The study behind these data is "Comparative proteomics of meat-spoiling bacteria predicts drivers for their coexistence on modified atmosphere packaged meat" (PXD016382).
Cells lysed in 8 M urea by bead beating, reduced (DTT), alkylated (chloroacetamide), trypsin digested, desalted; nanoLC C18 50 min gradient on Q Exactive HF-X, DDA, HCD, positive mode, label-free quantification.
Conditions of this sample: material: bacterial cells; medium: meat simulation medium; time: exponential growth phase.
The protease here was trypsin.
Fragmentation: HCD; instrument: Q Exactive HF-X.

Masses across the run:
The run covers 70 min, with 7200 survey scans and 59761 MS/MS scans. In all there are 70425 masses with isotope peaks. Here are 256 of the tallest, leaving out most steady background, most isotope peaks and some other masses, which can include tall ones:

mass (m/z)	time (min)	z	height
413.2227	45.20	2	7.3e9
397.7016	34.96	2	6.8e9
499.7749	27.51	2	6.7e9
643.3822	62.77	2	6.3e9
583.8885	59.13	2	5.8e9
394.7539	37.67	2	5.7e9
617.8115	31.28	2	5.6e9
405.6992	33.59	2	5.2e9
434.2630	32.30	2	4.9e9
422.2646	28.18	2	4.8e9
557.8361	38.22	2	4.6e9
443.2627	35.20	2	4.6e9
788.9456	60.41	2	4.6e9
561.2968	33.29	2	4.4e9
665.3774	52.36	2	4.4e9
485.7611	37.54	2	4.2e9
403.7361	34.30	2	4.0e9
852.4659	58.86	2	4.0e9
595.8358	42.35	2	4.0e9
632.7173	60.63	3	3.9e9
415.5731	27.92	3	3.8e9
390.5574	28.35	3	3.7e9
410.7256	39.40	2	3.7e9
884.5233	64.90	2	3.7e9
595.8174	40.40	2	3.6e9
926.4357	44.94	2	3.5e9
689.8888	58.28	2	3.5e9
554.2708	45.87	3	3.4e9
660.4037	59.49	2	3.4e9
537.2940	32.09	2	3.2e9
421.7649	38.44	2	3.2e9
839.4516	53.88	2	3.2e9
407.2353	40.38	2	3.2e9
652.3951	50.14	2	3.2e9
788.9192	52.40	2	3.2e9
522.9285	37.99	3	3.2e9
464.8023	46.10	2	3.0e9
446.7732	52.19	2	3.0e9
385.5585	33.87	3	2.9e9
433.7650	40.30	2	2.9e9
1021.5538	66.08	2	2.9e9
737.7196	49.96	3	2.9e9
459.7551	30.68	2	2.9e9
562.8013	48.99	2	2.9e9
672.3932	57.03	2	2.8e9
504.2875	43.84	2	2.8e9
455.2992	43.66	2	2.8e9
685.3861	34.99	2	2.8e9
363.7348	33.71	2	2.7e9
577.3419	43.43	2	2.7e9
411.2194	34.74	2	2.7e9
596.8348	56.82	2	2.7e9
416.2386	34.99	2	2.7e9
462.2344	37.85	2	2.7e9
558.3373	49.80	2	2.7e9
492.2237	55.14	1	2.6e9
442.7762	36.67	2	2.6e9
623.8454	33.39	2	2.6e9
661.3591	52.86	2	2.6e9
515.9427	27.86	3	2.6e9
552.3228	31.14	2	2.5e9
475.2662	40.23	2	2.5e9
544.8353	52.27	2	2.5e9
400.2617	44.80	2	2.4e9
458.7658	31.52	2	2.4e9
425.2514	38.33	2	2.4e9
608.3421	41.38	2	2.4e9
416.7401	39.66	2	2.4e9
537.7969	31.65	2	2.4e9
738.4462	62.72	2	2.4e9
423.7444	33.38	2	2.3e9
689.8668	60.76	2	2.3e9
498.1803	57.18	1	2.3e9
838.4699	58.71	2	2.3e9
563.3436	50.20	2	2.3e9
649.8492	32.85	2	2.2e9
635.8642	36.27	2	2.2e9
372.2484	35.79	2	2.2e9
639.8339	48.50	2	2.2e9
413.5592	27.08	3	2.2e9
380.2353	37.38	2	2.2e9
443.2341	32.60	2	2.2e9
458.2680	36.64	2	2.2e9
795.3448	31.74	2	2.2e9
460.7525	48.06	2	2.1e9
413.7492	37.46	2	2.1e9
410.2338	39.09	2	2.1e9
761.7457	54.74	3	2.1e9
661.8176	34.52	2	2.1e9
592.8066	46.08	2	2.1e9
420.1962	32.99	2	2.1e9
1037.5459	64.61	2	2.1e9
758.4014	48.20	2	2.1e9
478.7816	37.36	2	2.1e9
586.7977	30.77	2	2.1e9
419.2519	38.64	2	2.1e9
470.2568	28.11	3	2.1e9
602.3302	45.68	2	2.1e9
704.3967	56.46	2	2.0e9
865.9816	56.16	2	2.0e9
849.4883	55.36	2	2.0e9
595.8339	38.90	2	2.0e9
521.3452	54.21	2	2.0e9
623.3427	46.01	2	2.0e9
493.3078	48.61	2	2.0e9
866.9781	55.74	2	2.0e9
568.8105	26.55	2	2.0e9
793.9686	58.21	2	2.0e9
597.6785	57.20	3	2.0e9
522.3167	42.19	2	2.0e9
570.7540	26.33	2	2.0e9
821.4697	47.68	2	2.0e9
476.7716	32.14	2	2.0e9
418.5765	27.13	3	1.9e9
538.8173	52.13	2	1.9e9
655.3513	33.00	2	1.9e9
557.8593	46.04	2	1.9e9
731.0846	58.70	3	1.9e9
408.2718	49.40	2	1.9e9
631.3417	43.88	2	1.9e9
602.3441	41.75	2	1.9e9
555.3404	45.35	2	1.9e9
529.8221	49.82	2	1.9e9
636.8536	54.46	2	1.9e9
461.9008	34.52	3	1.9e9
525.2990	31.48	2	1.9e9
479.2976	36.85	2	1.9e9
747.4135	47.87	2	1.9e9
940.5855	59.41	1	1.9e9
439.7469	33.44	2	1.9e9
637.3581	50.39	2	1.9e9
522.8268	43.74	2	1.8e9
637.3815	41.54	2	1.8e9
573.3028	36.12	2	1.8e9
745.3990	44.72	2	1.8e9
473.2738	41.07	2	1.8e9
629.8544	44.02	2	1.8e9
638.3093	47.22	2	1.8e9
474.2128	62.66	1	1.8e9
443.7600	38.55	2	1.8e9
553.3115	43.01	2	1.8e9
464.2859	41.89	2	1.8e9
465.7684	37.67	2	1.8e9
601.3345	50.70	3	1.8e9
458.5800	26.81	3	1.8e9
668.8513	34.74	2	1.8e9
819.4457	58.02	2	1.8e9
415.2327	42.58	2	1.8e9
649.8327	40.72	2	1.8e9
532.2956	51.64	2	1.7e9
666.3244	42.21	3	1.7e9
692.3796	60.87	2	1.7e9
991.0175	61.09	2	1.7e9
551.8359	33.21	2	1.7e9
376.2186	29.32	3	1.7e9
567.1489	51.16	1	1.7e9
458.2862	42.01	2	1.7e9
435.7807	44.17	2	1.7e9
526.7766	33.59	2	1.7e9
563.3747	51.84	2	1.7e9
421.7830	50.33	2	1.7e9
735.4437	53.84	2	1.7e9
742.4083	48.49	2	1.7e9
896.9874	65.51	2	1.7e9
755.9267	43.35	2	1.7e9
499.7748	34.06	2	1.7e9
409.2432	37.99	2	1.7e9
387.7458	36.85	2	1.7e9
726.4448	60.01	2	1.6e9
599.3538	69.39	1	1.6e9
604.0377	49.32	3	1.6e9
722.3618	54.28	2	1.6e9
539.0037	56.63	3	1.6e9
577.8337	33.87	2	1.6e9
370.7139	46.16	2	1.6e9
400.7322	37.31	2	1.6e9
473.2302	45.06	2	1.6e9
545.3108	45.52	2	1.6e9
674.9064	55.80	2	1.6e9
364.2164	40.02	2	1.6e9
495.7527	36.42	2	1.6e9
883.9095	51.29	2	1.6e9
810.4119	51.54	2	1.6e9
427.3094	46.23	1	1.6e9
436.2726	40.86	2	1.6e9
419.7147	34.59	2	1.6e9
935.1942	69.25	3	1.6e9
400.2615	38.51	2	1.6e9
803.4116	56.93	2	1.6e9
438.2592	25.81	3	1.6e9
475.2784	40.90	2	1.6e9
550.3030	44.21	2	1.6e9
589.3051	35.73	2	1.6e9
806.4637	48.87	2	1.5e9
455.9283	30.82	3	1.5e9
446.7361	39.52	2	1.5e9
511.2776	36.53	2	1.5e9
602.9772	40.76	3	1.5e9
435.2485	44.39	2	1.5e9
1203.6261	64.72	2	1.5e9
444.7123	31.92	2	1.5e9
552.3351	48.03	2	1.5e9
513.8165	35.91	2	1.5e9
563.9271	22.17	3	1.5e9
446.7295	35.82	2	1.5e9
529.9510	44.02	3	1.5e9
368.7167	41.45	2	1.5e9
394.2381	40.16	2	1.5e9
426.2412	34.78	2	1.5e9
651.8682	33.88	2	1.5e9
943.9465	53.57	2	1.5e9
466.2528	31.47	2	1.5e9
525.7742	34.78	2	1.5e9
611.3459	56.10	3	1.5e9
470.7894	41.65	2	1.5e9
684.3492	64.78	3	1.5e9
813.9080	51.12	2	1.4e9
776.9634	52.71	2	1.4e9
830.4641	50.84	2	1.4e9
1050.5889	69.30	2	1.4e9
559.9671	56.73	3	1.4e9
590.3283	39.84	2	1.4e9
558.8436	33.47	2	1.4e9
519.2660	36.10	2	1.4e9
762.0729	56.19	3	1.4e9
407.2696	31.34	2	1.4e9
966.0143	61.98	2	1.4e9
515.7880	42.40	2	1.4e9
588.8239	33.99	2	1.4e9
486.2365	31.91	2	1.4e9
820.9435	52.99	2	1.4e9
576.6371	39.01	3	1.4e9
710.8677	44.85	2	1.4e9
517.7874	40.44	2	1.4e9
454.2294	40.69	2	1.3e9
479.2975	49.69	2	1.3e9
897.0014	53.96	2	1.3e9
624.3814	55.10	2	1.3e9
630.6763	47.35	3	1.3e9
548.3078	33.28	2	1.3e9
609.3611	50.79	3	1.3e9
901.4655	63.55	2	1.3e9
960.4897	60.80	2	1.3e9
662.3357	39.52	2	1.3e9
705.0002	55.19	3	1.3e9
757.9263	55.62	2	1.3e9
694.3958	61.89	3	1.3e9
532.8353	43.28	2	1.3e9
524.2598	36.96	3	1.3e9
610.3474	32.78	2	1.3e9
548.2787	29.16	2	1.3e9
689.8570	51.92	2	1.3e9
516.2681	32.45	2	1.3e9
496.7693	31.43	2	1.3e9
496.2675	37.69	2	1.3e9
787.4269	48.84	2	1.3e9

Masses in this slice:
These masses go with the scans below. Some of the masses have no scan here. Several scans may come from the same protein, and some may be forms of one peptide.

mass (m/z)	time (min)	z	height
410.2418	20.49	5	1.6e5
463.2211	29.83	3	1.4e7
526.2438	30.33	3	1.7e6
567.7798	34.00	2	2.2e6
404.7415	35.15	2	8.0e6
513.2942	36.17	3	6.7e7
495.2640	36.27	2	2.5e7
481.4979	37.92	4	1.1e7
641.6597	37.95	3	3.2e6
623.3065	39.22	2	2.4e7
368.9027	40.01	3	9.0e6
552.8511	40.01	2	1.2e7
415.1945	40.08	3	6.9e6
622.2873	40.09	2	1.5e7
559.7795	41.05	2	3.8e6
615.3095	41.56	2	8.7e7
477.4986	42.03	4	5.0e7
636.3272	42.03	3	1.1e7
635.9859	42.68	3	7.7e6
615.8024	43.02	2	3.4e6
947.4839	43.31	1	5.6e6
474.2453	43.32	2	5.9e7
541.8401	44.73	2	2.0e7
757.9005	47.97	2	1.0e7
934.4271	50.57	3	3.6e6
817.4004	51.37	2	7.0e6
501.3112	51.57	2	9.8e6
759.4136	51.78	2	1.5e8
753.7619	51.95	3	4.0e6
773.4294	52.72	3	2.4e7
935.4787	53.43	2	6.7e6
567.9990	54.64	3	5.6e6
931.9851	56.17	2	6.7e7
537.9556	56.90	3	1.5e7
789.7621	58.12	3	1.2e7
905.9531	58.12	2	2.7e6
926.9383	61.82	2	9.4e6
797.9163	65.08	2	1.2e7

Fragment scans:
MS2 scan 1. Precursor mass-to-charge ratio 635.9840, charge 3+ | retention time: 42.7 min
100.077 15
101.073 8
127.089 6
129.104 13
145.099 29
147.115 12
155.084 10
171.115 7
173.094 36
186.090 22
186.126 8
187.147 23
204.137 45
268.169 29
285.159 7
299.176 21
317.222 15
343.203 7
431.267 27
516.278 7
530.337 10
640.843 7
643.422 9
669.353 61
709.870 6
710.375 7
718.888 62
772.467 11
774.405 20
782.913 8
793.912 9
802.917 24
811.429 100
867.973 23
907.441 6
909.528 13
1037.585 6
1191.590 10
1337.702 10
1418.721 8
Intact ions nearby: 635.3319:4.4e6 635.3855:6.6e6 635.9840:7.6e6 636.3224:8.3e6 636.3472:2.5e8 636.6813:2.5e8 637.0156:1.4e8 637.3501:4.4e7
Marked peaks: 782.913 is y14 2+
Peptide matches: {"[-17.0265]-QETHLPVM[+15.9949]VDVTHSTGR": "possible", "GEDWTMKAEITTAPEVK": "unlikely"}
Source protein: 3-deoxy-D-arabino-heptulosonate 7-phosphate synthase chorismate mutase-isozyme 3 (aroX, A0A1D2KA86), if the peptide is right

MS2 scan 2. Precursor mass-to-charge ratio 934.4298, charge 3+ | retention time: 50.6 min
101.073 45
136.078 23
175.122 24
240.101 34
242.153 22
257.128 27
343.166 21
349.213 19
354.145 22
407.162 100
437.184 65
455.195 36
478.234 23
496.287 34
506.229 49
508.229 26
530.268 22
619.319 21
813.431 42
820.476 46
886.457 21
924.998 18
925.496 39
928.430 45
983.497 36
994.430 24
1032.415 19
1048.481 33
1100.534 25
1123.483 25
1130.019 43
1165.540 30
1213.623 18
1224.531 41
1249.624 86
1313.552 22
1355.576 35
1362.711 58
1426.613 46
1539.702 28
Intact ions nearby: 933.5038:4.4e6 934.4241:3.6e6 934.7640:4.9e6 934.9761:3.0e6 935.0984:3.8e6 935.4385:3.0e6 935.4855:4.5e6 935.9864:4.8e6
Marked peaks: 101.073 is a1, 136.078 is Imm-Y, 175.122 is y1, 240.101 is b2-NH3, 257.128 is b2, 343.166 is NDI internal, 354.145 is b3-NH3, 455.195 is b4-NH3, 928.430 is precursor-H2O 3+, 994.430 is y8, 1032.415 is b9-H2O, 1048.481 is y18 2+, 1123.483 is y9, 1130.019 is y19 2+, 1165.540 is y20 2+, 1224.531 is y10, 1355.576 is y11, 1426.613 is y12, 1539.702 is y13
Peptide matches: {"QQNTAYDNDIVIAMTEDDEATC[+57.0215]KR": "probable"}
Source protein: LexA repressor (lexA, A0A1D2L8G1)

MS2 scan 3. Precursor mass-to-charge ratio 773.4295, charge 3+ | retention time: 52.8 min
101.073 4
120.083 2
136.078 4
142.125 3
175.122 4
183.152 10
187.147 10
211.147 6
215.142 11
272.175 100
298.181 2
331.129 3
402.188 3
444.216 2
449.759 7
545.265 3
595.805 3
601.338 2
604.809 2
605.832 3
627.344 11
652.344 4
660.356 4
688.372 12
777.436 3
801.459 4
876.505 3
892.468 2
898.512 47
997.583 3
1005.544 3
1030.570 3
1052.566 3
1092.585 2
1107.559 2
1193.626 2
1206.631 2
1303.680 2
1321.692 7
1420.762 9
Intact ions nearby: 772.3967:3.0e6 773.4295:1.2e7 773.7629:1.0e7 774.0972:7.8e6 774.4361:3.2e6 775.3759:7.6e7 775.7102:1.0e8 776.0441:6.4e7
Marked peaks: 101.073 is Imm-Q, 175.122 is y1, 183.152 is PI-CO internal, 187.147 is a2, 211.147 is PI internal, 215.142 is b2, 272.175 is y2, 298.181 is PIS internal, 331.129 is TND internal, 444.216 is b4, 449.759 is y8 2+, 545.265 is b5, 601.338 is y5, 627.344 is PISTLD internal, 652.344 is b12-H2O 2+, 688.372 is y6, 801.459 is y7, 892.468 is b8, 898.512 is y8, 997.583 is y9, 1005.544 is b9, 1052.566 is y19 2+, 1092.585 is b10, 1193.626 is b11, 1303.680 is b12-H2O, 1321.692 is b12, 1420.762 is b13
Peptide matches: {"ITNDTPIHLSTQVPISTLDPR": "confident"}
Source protein: Peptide ABC transporter substrate-binding protein (CNY62_04355, A0A1D2LU74)

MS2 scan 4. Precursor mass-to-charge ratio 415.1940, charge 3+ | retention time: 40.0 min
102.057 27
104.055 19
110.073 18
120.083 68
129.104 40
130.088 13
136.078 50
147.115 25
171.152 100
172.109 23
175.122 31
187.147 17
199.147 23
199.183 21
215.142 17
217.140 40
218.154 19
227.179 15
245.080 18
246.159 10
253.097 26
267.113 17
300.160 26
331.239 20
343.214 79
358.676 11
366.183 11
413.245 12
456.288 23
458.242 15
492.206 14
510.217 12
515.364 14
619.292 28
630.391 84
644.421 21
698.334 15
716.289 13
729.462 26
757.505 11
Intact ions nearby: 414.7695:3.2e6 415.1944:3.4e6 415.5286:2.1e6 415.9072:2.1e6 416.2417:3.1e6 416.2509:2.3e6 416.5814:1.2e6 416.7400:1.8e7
Marked peaks: 102.057 is a1, 110.073 is Imm-H, 120.083 is Imm-F, 172.109 is y3 2+, 175.122 is y1, 246.159 is y2, 267.113 is b2, 343.214 is y3, 358.676 is y6-H2O 2+, 458.242 is y4, 492.206 is b4-H2O, 510.217 is b4
Peptide matches: {"EHWGFEDPAR": "confident"}
Source protein: Arsenate reductase (arsC, A0A1D2LTF0)

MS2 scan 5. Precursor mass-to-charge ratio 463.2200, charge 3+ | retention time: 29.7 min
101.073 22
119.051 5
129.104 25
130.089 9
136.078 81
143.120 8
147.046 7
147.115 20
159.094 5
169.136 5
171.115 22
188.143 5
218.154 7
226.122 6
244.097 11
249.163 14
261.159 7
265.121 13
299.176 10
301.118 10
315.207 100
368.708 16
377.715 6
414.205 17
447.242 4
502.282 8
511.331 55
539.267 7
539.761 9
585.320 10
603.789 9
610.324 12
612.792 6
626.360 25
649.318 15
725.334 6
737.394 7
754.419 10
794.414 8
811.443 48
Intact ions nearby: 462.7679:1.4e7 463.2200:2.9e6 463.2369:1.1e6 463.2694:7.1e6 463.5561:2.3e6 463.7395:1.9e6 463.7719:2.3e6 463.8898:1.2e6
Marked peaks: 101.073 is Imm-Q, 129.104 is y1-H2O, 130.089 is y1-NH3, 136.078 is Imm-Y, 147.115 is y1, 159.094 is Imm-W, 261.159 is y2, 265.121 is a2, 447.242 is y3, 539.267 is y8-H2O 2+, 539.761 is y8-NH3 2+, 603.789 is y9-H2O 2+, 612.792 is y9 2+, 725.334 is y5
Peptide matches: {"YEQNKDYWNK": "confident"}
Source protein: Peptide ABC transporter substrate-binding protein (CNY62_04355, A0A1D2LU74)

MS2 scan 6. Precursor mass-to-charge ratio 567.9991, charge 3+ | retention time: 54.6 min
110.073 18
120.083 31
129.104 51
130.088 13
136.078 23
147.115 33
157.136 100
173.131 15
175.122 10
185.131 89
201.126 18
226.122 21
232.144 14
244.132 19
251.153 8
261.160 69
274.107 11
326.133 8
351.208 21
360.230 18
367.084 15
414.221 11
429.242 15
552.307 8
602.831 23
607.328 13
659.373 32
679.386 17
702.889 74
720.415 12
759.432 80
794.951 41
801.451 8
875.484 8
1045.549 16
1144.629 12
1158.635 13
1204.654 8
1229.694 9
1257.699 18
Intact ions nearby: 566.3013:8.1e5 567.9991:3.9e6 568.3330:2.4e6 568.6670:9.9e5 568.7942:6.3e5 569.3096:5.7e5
Marked peaks: 129.104 is y1-H2O, 130.088 is y1-NH3, 147.115 is y1, 157.136 is a2, 173.131 is LS-CO internal, 185.131 is b2, 201.126 is LS internal, 244.132 is y2-NH3, 261.160 is y2, 360.230 is y3, 429.242 is y7-H2O 2+, 552.307 is y9 2+, 602.831 is y10 2+, 659.373 is y11 2+, 702.889 is y12 2+, 759.432 is y13 2+, 794.951 is y14 2+, 875.484 is y7, 1204.654 is y10
Peptide matches: {"LALSLTIDRDMLVNK": "confident"}
Source protein: Peptide ABC transporter substrate-binding protein (CNY62_04355, A0A1D2LU74)

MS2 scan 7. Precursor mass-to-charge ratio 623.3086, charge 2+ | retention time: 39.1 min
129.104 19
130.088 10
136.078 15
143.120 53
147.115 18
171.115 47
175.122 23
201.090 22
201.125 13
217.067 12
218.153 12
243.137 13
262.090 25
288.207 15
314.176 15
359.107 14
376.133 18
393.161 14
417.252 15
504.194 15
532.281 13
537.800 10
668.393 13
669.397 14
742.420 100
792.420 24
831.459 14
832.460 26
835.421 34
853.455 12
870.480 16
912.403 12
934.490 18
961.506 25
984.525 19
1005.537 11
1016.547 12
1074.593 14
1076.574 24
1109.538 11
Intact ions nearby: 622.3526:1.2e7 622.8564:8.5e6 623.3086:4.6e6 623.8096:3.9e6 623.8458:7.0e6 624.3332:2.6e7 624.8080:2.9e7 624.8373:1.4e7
Marked peaks: 175.122 is y1, 262.090 is b2, 288.207 is y2, 359.107 is b3-NH3, 376.133 is b3, 417.252 is y3, 504.194 is b4, 532.281 is y4, 742.420 is y6, 853.455 is y7-NH3, 870.480 is y7, 984.525 is y8
Peptide matches: {"M[+15.9949]NNQPLDELR": "confident"}
Source protein: 3-deoxy-D-arabino-heptulosonate 7-phosphate synthase chorismate mutase-isozyme 3 (aroX, A0A1D2KA86)

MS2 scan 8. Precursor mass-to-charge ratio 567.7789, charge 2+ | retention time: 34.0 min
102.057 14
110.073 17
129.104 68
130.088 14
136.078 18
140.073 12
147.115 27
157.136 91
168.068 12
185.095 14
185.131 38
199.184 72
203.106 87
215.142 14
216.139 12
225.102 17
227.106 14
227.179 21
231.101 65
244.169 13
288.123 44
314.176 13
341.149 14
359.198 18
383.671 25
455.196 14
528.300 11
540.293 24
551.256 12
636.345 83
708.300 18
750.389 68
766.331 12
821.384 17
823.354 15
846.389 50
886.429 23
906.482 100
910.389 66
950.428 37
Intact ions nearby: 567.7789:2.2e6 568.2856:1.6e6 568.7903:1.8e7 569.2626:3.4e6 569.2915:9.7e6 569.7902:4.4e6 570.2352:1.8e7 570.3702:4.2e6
Marked peaks: 102.057 is Imm-E, 129.104 is y1-H2O, 130.088 is y1-NH3, 147.115 is y1, 157.136 is a2, 185.131 is b2, 244.169 is y2, 314.176 is b3, 708.300 is y6, 821.384 is y7, 886.429 is y8-CH4SO, 950.428 is y8
Peptide matches: {"AIEIM[+15.9949]DDSPK": "confident"}
Source protein: LexA repressor (lexA, A0A1D2L8G1)

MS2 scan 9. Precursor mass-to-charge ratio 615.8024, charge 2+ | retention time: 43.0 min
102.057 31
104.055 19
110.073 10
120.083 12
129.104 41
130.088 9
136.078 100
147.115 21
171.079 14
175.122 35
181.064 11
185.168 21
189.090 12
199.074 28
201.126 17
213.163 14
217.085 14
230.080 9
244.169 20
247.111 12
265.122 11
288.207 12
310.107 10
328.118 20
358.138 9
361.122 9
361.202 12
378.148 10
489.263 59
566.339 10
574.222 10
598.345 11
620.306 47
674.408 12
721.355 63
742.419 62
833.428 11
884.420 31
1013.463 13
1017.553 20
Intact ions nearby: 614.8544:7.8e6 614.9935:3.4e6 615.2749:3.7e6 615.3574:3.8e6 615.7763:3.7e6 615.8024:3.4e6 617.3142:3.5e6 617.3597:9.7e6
Marked peaks: 104.055 is Imm-M, 175.122 is y1, 288.207 is y2, 361.122 is b3, 742.419 is y6
Peptide matches: {"MN[+0.9840]NQPLDELR": "unlikely", "MNN[+0.9840]QPLDELR": "unlikely"}
Source protein: 3-deoxy-D-arabino-heptulosonate 7-phosphate synthase chorismate mutase-isozyme 3 (aroX, A0A1D2KA86), if the peptide is right

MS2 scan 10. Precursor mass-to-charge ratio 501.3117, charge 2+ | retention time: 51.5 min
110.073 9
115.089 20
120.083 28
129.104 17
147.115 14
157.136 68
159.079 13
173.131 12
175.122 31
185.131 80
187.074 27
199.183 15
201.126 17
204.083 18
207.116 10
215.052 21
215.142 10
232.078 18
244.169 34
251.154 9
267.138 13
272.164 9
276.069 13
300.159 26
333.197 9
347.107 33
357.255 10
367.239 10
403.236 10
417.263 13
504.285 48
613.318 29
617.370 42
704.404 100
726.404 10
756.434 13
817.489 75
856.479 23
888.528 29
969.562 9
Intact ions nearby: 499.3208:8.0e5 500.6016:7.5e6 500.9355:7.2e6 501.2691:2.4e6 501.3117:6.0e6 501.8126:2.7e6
Compared with scan 6, the neutral mass is about 700.37 Da lighter. The peaks in common include that scan's b2. Shifted by that mass: scan 6's y7 to 175.122 (y1 here), y10 to 504.285 (y4 here).
Marked peaks: 157.136 is a2, 173.131 is LS-CO internal, 175.122 is y1, 185.131 is b2, 201.126 is LS internal, 215.142 is LT internal, 272.164 is ALS internal, 367.239 is b4-H2O, 403.236 is y3, 504.285 is y4, 617.370 is y5, 704.404 is y6, 817.489 is y7, 888.528 is y8
Peptide matches: {"LALSLTIDR": "confident"}
Source protein: Peptide ABC transporter substrate-binding protein (CNY62_04355, A0A1D2LU74)
Likely co-fragmented peptide: AC[+57.0215]DALITNFHLPK (3+), giving 147.115 is y1, 232.078 is b2, 244.169 is y2, 347.107 is b3, 357.255 is y3, 856.479 is y7, 969.562 is y8

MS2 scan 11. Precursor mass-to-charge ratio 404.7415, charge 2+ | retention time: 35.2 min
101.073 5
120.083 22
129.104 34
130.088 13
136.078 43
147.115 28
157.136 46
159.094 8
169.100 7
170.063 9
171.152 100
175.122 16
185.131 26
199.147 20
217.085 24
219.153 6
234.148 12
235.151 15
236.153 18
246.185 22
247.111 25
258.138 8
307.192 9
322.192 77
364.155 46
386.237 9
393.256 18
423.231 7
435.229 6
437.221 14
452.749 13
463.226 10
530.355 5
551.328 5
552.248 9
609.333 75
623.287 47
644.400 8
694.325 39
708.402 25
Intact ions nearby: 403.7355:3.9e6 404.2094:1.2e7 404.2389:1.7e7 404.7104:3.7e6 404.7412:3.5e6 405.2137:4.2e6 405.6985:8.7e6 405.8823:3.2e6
Marked peaks: 120.083 is Imm-F, 129.104 is y1-H2O, 130.088 is y1-NH3, 147.115 is y1, 171.152 is a2, 199.147 is b2, 246.185 is y2, 364.155 is SEF internal, 393.256 is y3, 463.226 is VSEF internal, 609.333 is y5, 708.402 is y6
Peptide matches: {"VVSEFVK via the M+1 peak": "confident"}
Source protein: Peptide ABC transporter substrate-binding protein (CNY62_04355, A0A1D2LU74)

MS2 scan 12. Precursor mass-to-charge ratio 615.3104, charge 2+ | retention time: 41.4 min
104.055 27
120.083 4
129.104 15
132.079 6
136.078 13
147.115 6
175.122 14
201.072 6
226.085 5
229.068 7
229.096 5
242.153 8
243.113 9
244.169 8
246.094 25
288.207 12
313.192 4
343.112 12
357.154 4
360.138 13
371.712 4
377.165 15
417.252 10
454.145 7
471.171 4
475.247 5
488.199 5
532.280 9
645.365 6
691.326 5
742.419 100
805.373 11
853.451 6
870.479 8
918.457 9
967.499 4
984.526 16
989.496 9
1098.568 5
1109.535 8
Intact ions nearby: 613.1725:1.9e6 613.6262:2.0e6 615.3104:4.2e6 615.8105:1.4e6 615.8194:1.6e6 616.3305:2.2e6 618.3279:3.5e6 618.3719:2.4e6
Relative to scan 7, this peptide measures about 16.00 Da lighter. Recurring here: scan 7's y1, y2, y3, y4, y6, y7 and y8. Moved by the same mass: scan 7's b2 to 246.094, b3 to 360.138, b4 to 488.199.
Marked peaks: 104.055 is Imm-M, 175.122 is y1, 229.068 is b2-NH3, 229.096 is NN internal, 243.113 is NQ internal, 246.094 is b2, 288.207 is y2, 343.112 is b3-NH3, 357.154 is NNQ internal, 360.138 is b3, 371.712 is y6 2+, 417.252 is y3, 471.171 is b4-NH3, 488.199 is b4, 532.280 is y4, 645.365 is y5, 742.419 is y6, 853.451 is y7-NH3, 870.479 is y7, 967.499 is y8-NH3, 984.526 is y8, 1098.568 is y9
Peptide matches: {"MNNQPLDELR": "confident"}
Source protein: 3-deoxy-D-arabino-heptulosonate 7-phosphate synthase chorismate mutase-isozyme 3 (aroX, A0A1D2KA86)

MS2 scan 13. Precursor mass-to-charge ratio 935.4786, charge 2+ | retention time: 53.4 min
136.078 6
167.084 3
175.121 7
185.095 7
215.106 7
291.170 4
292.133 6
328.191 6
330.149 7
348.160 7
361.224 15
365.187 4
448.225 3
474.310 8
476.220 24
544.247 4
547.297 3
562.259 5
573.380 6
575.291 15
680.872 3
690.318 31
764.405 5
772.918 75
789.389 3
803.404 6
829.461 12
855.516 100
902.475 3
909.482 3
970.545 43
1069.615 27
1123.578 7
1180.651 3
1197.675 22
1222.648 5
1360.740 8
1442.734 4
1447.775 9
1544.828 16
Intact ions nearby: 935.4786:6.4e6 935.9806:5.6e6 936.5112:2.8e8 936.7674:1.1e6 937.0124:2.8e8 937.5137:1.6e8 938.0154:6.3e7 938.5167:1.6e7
Marked peaks: 136.078 is Imm-Y, 291.170 is y3, 909.482 is y8, 1123.578 is y10, 1222.648 is y11, 1442.734 is y13
Peptide matches: {"IGEQGYVDVQEFTLSGK": "probable"}
Source protein: Putative phosphatidylglycerol lysyltransferase (BTBSAS_260009, A0A1D2JS79)

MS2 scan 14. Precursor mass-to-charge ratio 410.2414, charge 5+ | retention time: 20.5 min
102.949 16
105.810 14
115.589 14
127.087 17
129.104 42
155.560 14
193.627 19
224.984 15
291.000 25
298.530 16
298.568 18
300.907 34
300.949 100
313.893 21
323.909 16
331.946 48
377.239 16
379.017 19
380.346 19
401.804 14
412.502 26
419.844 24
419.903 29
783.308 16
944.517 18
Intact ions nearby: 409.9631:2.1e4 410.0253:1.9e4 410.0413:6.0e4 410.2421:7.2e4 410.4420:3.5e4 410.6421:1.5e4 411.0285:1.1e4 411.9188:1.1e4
Marked peaks: none made
Peptide matches: not identified

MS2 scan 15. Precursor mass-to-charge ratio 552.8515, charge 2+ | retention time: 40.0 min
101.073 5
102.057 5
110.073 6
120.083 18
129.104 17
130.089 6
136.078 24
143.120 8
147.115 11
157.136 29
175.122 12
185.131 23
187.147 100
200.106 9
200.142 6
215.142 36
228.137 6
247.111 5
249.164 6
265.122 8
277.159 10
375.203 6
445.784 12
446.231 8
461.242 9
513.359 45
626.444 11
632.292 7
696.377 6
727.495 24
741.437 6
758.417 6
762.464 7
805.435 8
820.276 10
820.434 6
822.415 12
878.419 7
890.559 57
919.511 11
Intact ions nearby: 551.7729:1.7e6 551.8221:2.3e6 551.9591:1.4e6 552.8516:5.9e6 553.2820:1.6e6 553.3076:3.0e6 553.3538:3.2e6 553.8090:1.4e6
Marked peaks: 129.104 is y1-H2O, 130.089 is y1-NH3, 136.078 is Imm-Y, 147.115 is y1, 187.147 is a2, 215.142 is b2, 247.111 is YT-H2O internal, 249.164 is IY-CO internal, 265.122 is YT internal, 277.159 is IY internal, 445.784 is y7 2+, 461.242 is b4-H2O, 513.359 is y4, 626.444 is y5, 727.495 is y6, 890.559 is y7
Peptide matches: {"TIYTIPIRK": "confident"}
Source protein: Peptide ABC transporter substrate-binding protein (CNY62_04355, A0A1D2LU74)

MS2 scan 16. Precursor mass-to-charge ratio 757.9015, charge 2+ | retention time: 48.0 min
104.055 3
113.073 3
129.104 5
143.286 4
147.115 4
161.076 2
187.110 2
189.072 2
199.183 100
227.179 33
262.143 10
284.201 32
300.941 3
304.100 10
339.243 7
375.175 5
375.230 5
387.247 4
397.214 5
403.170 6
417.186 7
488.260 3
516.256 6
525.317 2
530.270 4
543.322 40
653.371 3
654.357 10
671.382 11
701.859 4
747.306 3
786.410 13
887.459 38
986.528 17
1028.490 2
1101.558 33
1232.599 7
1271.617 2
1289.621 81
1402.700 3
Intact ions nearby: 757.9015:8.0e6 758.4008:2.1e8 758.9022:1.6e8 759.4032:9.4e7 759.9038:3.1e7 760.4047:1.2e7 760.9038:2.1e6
Marked peaks: 147.115 is y1
Peptide matches: {"KLDYVELSSDFAK": "possible"}
Source protein: Peptide ABC transporter substrate-binding protein (CNY62_04355, A0A1D2LU74), if the peptide is right

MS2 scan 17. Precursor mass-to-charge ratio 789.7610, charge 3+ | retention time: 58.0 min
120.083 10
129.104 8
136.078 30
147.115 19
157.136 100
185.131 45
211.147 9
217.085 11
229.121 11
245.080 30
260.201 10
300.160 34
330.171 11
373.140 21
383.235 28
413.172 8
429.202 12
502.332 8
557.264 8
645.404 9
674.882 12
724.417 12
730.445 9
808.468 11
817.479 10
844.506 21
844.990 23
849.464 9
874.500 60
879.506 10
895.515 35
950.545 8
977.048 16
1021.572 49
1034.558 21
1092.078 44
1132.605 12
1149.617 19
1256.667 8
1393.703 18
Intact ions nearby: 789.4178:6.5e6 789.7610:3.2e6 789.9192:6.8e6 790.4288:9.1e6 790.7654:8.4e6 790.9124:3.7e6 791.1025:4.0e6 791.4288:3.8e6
Marked peaks: 120.083 is Imm-F, 136.078 is Imm-Y, 157.136 is a2, 185.131 is b2, 229.121 is LD internal, 300.160 is b3, 674.882 is y11 2+, 724.417 is y12 2+, 844.990 is y14 2+, 895.515 is y15 2+, 977.048 is y16 2+, 1034.558 is y17 2+, 1092.078 is y18 2+
Peptide matches: {"ALDDYTLQVTLERPVAYFPR": "probable"}
Source protein: Peptide ABC transporter substrate-binding protein (CNY62_04355, A0A1D2LU74)

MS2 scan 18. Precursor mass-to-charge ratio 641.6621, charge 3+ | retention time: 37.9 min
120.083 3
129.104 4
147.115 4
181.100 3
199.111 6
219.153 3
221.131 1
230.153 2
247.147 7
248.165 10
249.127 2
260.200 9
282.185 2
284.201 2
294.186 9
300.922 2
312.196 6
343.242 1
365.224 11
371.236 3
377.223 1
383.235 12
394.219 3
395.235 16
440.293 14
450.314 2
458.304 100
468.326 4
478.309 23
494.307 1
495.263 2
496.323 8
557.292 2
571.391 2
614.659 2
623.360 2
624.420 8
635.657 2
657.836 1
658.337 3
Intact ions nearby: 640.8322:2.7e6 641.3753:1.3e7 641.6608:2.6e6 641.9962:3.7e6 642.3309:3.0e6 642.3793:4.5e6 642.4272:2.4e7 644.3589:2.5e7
Marked peaks: 635.657 is precursor-H2O 3+, 657.836 is y12 2+, 658.337 is y6
Peptide matches: {"QETHLPVM[+15.9949]VDVTHSTGR": "possible"}
Source protein: 3-deoxy-D-arabino-heptulosonate 7-phosphate synthase chorismate mutase-isozyme 3 (aroX, A0A1D2KA86), if the peptide is right

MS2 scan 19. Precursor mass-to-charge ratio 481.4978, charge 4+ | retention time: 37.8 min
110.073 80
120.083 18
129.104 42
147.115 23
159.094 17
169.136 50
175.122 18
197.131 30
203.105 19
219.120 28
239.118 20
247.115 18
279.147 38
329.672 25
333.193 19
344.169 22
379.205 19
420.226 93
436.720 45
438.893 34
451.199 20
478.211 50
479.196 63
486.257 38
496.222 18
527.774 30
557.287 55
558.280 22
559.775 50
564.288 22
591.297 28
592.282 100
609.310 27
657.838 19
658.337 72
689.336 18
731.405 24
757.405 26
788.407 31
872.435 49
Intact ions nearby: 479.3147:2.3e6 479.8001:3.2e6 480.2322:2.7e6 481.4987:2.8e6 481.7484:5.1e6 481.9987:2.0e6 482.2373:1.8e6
Marked peaks: 110.073 is Imm-H, 169.136 is PV-CO internal, 175.122 is y1, 197.131 is PV internal, 219.120 is VM[+15.9949]-CO internal, 239.118 is TH internal, 247.115 is VM[+15.9949] internal, 279.147 is y5 2+, 329.672 is y6 2+, 333.193 is y3, 344.169 is PVM[+15.9949] internal, 379.205 is y7 2+, 420.226 is y4, 436.720 is y8 2+, 438.893 is y12 3+, 478.211 is b4-H2O, 479.196 is b4-NH3, 486.257 is y9 2+, 496.222 is b4, 527.774 is y10-CH4SO 2+, 557.287 is y5, 559.775 is y10 2+, 591.297 is b5-H2O, 592.282 is b5-NH3, 609.310 is b5, 657.838 is y12 2+, 658.337 is y6, 689.336 is b6-NH3, 757.405 is y7, 788.407 is b7-NH3, 872.435 is y8
Peptide matches: {"QETHLPVM[+15.9949]VDVTHSTGR": "confident"}
Source protein: 3-deoxy-D-arabino-heptulosonate 7-phosphate synthase chorismate mutase-isozyme 3 (aroX, A0A1D2KA86)

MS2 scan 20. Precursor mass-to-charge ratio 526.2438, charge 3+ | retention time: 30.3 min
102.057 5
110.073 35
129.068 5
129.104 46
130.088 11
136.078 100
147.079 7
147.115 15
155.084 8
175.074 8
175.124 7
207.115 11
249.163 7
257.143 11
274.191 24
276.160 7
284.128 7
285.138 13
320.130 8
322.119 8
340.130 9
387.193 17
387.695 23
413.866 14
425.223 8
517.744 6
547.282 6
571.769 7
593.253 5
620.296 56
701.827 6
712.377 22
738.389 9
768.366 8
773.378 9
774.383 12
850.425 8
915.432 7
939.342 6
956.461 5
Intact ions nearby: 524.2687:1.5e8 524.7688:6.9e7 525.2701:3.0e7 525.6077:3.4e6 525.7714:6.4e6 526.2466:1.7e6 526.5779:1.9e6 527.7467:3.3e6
Marked peaks: 102.057 is Imm-E, 129.104 is y1-H2O, 130.088 is y1-NH3, 136.078 is Imm-Y, 147.079 is a2, 147.115 is y1, 155.084 is PG internal, 175.074 is b2, 276.160 is y2, 284.128 is PGE internal, 320.130 is b3-H2O, 413.866 is y11 3+, 571.769 is y10 2+, 620.296 is y11 2+, 701.827 is y12 2+, 738.389 is y6, 956.461 is y8
Peptide matches: {"SSYPGESMGYKNEK": "confident"}
Source protein: Peptide ABC transporter substrate-binding protein (CNY62_04355, A0A1D2LU74)

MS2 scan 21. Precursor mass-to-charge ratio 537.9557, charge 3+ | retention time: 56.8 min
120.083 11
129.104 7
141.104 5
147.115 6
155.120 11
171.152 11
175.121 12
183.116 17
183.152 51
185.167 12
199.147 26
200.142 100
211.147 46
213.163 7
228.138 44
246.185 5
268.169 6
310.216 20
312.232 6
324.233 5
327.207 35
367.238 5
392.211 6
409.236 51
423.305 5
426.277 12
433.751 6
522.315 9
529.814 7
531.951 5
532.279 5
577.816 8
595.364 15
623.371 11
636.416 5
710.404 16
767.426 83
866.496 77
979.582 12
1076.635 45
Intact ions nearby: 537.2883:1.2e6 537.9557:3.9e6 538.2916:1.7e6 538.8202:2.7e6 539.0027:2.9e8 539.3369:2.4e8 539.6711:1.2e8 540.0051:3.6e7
Marked peaks: 120.083 is Imm-F, 147.115 is y1, 246.185 is y2, 531.951 is precursor-H2O 3+, 532.279 is precursor-NH3 3+, 577.816 is y9 2+
Peptide matches: {"QSEIFEFLKDEVK": "probable"}
Source protein: LexA repressor (lexA, A0A1D2L8G1)

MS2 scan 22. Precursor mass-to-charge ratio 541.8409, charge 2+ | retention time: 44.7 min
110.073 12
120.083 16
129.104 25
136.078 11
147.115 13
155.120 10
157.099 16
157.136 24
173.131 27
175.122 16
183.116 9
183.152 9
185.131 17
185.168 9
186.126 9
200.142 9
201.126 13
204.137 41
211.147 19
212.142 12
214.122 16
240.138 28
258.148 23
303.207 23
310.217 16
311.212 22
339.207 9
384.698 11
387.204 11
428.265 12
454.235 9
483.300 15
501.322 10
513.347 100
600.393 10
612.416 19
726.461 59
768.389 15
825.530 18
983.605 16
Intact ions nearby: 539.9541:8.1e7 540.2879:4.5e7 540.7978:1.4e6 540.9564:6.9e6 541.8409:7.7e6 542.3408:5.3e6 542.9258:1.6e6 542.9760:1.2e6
Marked peaks: 129.104 is a2, 147.115 is y1, 157.099 is b2, 173.131 is TV-CO internal, 183.116 is TV-H2O internal, 183.152 is PL-CO internal, 186.126 is y2-H2O, 201.126 is TV internal, 204.137 is y2, 211.147 is PL internal, 214.122 is VN internal, 240.138 is b3-H2O, 258.148 is b3, 303.207 is y3, 310.217 is VPL internal, 339.207 is b4-H2O, 454.235 is b5-NH3, 483.300 is y10-H2O 2+, 513.347 is y5, 612.416 is y6, 726.461 is y7, 825.530 is y8, 983.605 is y10
Peptide matches: {"VGTVNVPLVGK": "confident"}
Source protein: LexA repressor (lexA, A0A1D2L8G1)

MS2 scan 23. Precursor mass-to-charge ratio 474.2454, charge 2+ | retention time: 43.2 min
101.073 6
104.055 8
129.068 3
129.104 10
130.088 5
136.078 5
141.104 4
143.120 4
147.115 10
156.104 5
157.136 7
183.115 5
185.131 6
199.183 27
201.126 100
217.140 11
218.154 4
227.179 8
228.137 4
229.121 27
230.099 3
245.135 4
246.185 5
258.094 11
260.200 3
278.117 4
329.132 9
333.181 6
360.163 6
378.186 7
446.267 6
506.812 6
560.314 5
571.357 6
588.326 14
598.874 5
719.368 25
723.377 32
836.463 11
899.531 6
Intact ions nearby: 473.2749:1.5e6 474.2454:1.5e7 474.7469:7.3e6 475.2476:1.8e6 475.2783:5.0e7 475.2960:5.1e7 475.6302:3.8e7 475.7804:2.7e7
Marked peaks: 104.055 is Imm-M, 129.104 is y1-H2O, 130.088 is y1-NH3, 147.115 is y1, 201.126 is a2, 217.140 is IM-CO internal, 218.154 is y2, 229.121 is b2, 230.099 is PC[+57.0215]-CO internal, 245.135 is IM internal, 258.094 is PC[+57.0215] internal, 329.132 is PC[+57.0215]A internal, 360.163 is b3, 378.186 is y3, 588.326 is y5, 719.368 is y6
Peptide matches: {"DIMLPC[+57.0215]AK": "probable"}
Source protein: 3-deoxy-D-arabino-heptulosonate 7-phosphate synthase chorismate mutase-isozyme 3 (aroX, A0A1D2KA86)

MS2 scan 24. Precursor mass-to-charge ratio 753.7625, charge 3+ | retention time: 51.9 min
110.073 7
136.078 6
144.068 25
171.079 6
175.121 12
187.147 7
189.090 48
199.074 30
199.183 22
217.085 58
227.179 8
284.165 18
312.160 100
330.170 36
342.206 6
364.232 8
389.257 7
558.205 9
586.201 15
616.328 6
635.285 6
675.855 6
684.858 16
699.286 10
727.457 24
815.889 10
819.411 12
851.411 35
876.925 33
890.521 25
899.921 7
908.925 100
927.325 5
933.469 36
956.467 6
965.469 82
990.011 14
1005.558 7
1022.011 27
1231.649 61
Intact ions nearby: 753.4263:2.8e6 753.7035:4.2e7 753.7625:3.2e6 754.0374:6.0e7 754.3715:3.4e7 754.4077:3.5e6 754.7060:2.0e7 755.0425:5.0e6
Marked peaks: none made
Peptide matches: unassigned

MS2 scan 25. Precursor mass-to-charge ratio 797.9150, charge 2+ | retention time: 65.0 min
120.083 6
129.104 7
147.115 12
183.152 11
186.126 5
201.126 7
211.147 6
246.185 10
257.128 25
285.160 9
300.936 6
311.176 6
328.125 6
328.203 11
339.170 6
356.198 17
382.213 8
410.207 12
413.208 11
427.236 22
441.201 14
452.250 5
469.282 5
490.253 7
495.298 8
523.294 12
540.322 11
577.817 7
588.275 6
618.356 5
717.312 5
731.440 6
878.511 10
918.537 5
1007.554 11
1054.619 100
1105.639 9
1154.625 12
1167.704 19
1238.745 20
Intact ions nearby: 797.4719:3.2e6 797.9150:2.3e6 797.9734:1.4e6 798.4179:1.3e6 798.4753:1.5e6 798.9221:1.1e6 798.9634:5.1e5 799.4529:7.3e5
Compared with scan 21, the neutral mass is about 17.03 Da lighter. The peaks in common include that scan's y1, y2 and y9 2+.
Marked peaks: 120.083 is Imm-F, 129.104 is y1-H2O, 147.115 is y1, 246.185 is y2, 413.208 is a4, 441.201 is b4, 490.253 is y4, 577.817 is y9 2+, 588.275 is b5, 618.356 is y5, 717.312 is b6, 731.440 is y6, 878.511 is y7, 1007.554 is y8, 1154.625 is y9
Peptide matches: {"[-17.0265]-QSEIFEFLKDEVK": "confident"}
Source protein: LexA repressor (lexA, A0A1D2L8G1)
Likely co-fragmented peptide: AANVALPVAALLWER (2+), giving 257.128 is b3, 356.198 is b4, 427.236 is b5, 540.322 is b6, 1054.619 is y9, 1167.704 is y10, 1238.745 is y11

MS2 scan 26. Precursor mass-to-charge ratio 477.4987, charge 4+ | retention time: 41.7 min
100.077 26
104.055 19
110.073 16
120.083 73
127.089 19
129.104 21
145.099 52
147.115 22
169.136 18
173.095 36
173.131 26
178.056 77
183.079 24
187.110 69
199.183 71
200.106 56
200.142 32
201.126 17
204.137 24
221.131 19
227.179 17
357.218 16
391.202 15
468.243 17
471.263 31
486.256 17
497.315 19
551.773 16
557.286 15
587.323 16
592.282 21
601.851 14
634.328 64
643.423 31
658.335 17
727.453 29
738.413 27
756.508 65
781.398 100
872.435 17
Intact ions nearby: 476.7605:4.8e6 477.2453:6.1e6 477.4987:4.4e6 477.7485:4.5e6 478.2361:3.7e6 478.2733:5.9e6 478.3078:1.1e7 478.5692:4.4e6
Relative to scan 19, the neutral mass is about 16.00 Da lighter. The peaks in common include scan 19's y5, y6, y8 and y9 2+. Moved by the same mass, divided by the ion's charge: scan 19's y10 2+ to 551.773.
Marked peaks: 104.055 is Imm-M, 110.073 is Imm-H, 486.256 is y9 2+, 551.773 is y10 2+, 557.286 is y5, 592.282 is b5-NH3, 658.335 is y6, 872.435 is y8
Peptide matches: {"QETHLPVMVDVTHSTGR": "probable"}
Source protein: 3-deoxy-D-arabino-heptulosonate 7-phosphate synthase chorismate mutase-isozyme 3 (aroX, A0A1D2KA86)

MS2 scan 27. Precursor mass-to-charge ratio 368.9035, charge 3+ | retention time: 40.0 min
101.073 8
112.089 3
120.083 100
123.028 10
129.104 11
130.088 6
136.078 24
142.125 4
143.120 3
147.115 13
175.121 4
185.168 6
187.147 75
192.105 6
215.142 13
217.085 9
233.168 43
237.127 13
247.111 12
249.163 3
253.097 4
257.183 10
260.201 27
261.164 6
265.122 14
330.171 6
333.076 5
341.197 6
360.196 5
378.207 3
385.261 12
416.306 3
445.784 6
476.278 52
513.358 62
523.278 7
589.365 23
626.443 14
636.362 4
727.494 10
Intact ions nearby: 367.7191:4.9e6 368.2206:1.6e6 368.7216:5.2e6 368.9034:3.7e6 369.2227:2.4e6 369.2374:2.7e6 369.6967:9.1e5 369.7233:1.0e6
The same neutral mass as scan 15, in a different charge state and at about the same time. The peaks in common include scan 15's b2, y1, y4, y5, y6 and y7 2+.
Marked peaks: 112.089 is Imm-R-NH3, 129.104 is y1-H2O, 130.088 is y1-NH3, 136.078 is Imm-Y, 147.115 is y1, 187.147 is a2, 215.142 is b2, 257.183 is y4 2+, 360.196 is b3-H2O, 378.207 is b3, 416.306 is y3, 445.784 is y7 2+, 513.358 is y4, 626.443 is y5, 727.494 is y6
Peptide matches: {"TIYTIPIRK": "confident"}
Source protein: Peptide ABC transporter substrate-binding protein (CNY62_04355, A0A1D2LU74)

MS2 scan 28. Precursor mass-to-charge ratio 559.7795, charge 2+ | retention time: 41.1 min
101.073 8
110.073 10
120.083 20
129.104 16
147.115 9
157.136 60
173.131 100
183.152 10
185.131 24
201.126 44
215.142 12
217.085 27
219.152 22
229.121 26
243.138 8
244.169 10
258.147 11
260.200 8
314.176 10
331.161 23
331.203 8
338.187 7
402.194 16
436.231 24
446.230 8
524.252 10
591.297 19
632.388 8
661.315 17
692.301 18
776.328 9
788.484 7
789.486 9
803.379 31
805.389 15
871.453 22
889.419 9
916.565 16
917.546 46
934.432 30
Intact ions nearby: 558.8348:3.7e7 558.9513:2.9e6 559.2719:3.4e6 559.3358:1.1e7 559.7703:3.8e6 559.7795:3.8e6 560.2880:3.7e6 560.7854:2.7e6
Against scan 8, the neutral mass is about 16.00 Da lighter. Shared peaks include scan 8's b2, b3, y1 and y2. Moved by the same mass: that scan's y6 to 692.301, y7 to 805.389, y8 to 934.432.
Marked peaks: 129.104 is y1-H2O, 147.115 is y1, 157.136 is a2, 185.131 is b2, 244.169 is y2, 314.176 is b3, 331.203 is y3, 446.230 is y4, 692.301 is y6, 805.389 is y7, 934.432 is y8
Peptide matches: {"AIEIMDDSPK": "confident"}
Source protein: LexA repressor (lexA, A0A1D2L8G1)

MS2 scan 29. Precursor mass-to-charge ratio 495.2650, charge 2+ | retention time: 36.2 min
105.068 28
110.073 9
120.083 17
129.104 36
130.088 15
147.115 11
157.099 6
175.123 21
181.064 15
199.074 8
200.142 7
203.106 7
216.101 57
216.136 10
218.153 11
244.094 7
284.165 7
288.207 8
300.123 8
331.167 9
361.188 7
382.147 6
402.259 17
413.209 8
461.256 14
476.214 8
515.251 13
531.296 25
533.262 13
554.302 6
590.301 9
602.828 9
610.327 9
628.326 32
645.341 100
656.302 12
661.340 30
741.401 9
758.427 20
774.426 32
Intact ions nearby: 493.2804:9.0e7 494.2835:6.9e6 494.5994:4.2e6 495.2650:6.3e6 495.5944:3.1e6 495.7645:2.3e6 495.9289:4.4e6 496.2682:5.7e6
Marked peaks: 129.104 is y1-H2O, 130.088 is y1-NH3, 147.115 is y1, 199.074 is b2-NH3, 200.142 is y2-H2O, 216.101 is b2, 218.153 is y2, 461.256 is y4, 590.301 is y5, 661.340 is y6, 774.426 is y7
Peptide matches: {"SQIAEGWAK": "confident"}
Source protein: Arsenate reductase (arsC, A0A1D2LTF0)

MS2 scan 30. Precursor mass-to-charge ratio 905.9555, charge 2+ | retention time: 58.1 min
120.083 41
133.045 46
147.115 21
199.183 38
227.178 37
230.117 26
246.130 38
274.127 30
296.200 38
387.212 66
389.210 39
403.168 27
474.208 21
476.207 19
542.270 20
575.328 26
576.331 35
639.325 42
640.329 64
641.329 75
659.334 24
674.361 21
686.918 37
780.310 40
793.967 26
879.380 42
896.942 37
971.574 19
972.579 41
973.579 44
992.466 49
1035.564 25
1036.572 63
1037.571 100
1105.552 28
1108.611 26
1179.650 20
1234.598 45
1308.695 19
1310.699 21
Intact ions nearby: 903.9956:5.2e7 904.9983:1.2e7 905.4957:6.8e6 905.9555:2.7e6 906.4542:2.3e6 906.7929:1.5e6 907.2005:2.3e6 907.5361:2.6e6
Marked peaks: 120.083 is Imm-F, 147.115 is y1, 230.117 is b2, 780.310 is y7, 879.380 is y8, 896.942 is precursor-H2O 2+, 992.466 is y9, 1105.552 is y10, 1234.598 is y11
Peptide matches: {"QTFSIELLVDDSDNSK": "probable"}
Source protein: Peptide ABC transporter substrate-binding protein (CNY62_04355, A0A1D2LU74)

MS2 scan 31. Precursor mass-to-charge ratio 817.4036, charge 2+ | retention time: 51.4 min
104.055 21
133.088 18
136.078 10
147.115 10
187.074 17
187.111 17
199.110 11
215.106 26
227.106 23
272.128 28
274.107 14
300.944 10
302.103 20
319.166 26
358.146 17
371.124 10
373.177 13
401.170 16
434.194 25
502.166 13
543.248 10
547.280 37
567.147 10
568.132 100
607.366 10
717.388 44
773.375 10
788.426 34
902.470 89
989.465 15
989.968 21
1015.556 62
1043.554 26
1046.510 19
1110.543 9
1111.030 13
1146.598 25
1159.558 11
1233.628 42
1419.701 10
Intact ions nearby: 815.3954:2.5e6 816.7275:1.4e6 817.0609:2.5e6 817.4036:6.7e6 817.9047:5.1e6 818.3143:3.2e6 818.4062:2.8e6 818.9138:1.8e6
Marked peaks: 104.055 is Imm-M, 147.115 is y1, 187.074 is GE internal, 187.111 is a2, 215.106 is b2, 272.128 is b3, 274.107 is GES internal, 302.103 is DGE internal, 319.166 is y3, 373.177 is a4, 401.170 is b4, 434.194 is y4, 547.280 is y5, 717.388 is y7, 788.426 is y8, 902.470 is y9, 1015.556 is y10, 1146.598 is y11, 1233.628 is y12, 1419.701 is y14
Peptide matches: {"VDGESMINAGILDGDK": "confident"}
Source protein: LexA repressor (lexA, A0A1D2L8G1)

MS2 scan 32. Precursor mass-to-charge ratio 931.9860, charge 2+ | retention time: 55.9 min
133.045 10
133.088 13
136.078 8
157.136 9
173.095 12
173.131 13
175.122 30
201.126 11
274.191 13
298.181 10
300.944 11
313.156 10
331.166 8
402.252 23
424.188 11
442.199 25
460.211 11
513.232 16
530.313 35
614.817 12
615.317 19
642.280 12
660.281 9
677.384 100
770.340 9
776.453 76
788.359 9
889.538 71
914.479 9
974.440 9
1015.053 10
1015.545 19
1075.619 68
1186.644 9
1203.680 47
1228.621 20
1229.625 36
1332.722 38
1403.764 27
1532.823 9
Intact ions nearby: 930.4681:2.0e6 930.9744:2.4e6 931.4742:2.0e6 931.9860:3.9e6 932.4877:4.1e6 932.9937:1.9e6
Marked peaks: 173.095 is b2, 175.122 is y1, 274.191 is y2, 313.156 is b4-H2O, 331.166 is b4, 402.252 is y3, 442.199 is b5-H2O, 460.211 is b5, 530.313 is y4, 642.280 is b7-H2O, 677.384 is y5, 770.340 is b8-H2O, 776.453 is y6, 788.359 is b8, 889.538 is y7, 974.440 is b9, 1075.619 is y8, 1186.644 is y9-NH3, 1203.680 is y9, 1332.722 is y10, 1403.764 is y11
Peptide matches: {"ATGTEAEQWLVFQQVR": "confident"}
Source protein: Arsenate reductase (arsC, A0A1D2LTF0)

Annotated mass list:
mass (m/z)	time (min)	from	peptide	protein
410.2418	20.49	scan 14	unlabelled	-
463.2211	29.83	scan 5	YEQNKDYWNK	Peptide ABC transporter substrate-binding protein (A0A1D2LU74)
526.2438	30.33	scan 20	SSYPGESMGYKNEK	Peptide ABC transporter substrate-binding protein (A0A1D2LU74)
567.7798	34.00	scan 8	AIEIM[+15.9949]DDSPK	lexA
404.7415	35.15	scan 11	VVSEFVK via the M+1 peak	Peptide ABC transporter substrate-binding protein (A0A1D2LU74)
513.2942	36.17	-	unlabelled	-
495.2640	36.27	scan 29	SQIAEGWAK	arsC
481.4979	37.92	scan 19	QETHLPVM[+15.9949]VDVTHSTGR	aroX
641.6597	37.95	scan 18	QETHLPVM[+15.9949]VDVTHSTGR (uncertain)	aroX, if the peptide is right
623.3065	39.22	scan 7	M[+15.9949]NNQPLDELR	aroX
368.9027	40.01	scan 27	TIYTIPIRK	Peptide ABC transporter substrate-binding protein (A0A1D2LU74)
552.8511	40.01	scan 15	TIYTIPIRK	Peptide ABC transporter substrate-binding protein (A0A1D2LU74)
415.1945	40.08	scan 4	EHWGFEDPAR	arsC
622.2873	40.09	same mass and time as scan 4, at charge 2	EHWGFEDPAR	arsC
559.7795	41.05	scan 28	AIEIMDDSPK	lexA
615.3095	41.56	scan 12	MNNQPLDELR	aroX
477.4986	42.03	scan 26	QETHLPVMVDVTHSTGR	aroX
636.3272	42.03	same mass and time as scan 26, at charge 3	QETHLPVMVDVTHSTGR	aroX
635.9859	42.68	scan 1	[-17.0265]-QETHLPVM[+15.9949]VDVTHSTGR (uncertain)	aroX, if the peptide is right
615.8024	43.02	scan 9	MN[+0.9840]NQPLDELR (only a guess)	aroX, if the peptide is right
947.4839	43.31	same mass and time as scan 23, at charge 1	DIMLPC[+57.0215]AK	aroX
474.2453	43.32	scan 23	DIMLPC[+57.0215]AK	aroX
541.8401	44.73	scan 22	VGTVNVPLVGK	lexA
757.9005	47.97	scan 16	KLDYVELSSDFAK (uncertain)	Peptide ABC transporter substrate-binding protein (A0A1D2LU74), if the peptide is right
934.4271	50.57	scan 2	QQNTAYDNDIVIAMTEDDEATC[+57.0215]KR	lexA
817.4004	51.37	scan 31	VDGESMINAGILDGDK	lexA
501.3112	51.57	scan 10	LALSLTIDR	Peptide ABC transporter substrate-binding protein (A0A1D2LU74)
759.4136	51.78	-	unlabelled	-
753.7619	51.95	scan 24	unlabelled	-
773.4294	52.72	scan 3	ITNDTPIHLSTQVPISTLDPR	Peptide ABC transporter substrate-binding protein (A0A1D2LU74)
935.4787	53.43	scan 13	IGEQGYVDVQEFTLSGK	Putative phosphatidylglycerol lysyltransferase (A0A1D2JS79)
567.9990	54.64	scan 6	LALSLTIDRDMLVNK	Peptide ABC transporter substrate-binding protein (A0A1D2LU74)
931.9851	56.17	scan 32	ATGTEAEQWLVFQQVR	arsC
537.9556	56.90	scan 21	QSEIFEFLKDEVK	lexA
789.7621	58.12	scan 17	ALDDYTLQVTLERPVAYFPR	Peptide ABC transporter substrate-binding protein (A0A1D2LU74)
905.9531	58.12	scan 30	QTFSIELLVDDSDNSK	Peptide ABC transporter substrate-binding protein (A0A1D2LU74)
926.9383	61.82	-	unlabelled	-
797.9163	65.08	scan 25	[-17.0265]-QSEIFEFLKDEVK	lexA

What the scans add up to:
- Scans 2, 8, 21, 22, 25, 28 and 31: 5 peptides of LexA repressor (lexA, A0A1D2L8G1). These scans cover residues 8-20, 65-85, 120-135 and 140-163 of its 201 residues.
- Scans 3, 5, 6, 10, 11, 15, 17, 20, 27 and 30: 9 peptides of Peptide ABC transporter substrate-binding protein (CNY62_04355, A0A1D2LU74). These scans cover residues 39-59, 102-110, 169-188, 237-246, 324-338, 394-416 and 470-483 of its 556 residues. Scan 16 may belong here too.
- Scans 4, 29 and 32: 3 peptides of Arsenate reductase (arsC, A0A1D2LTF0). These scans cover residues 17-25 and 98-123 of its 138 residues.
- Scans 7, 12, 19, 23 and 26: 3 peptides of 3-deoxy-D-arabino-heptulosonate 7-phosphate synthase chorismate mutase-isozyme 3 (aroX, A0A1D2KA86). These scans cover residues 1-10, 284-300 and 302-309 of its 356 residues. Scans 1, 9 and 18 may belong here too.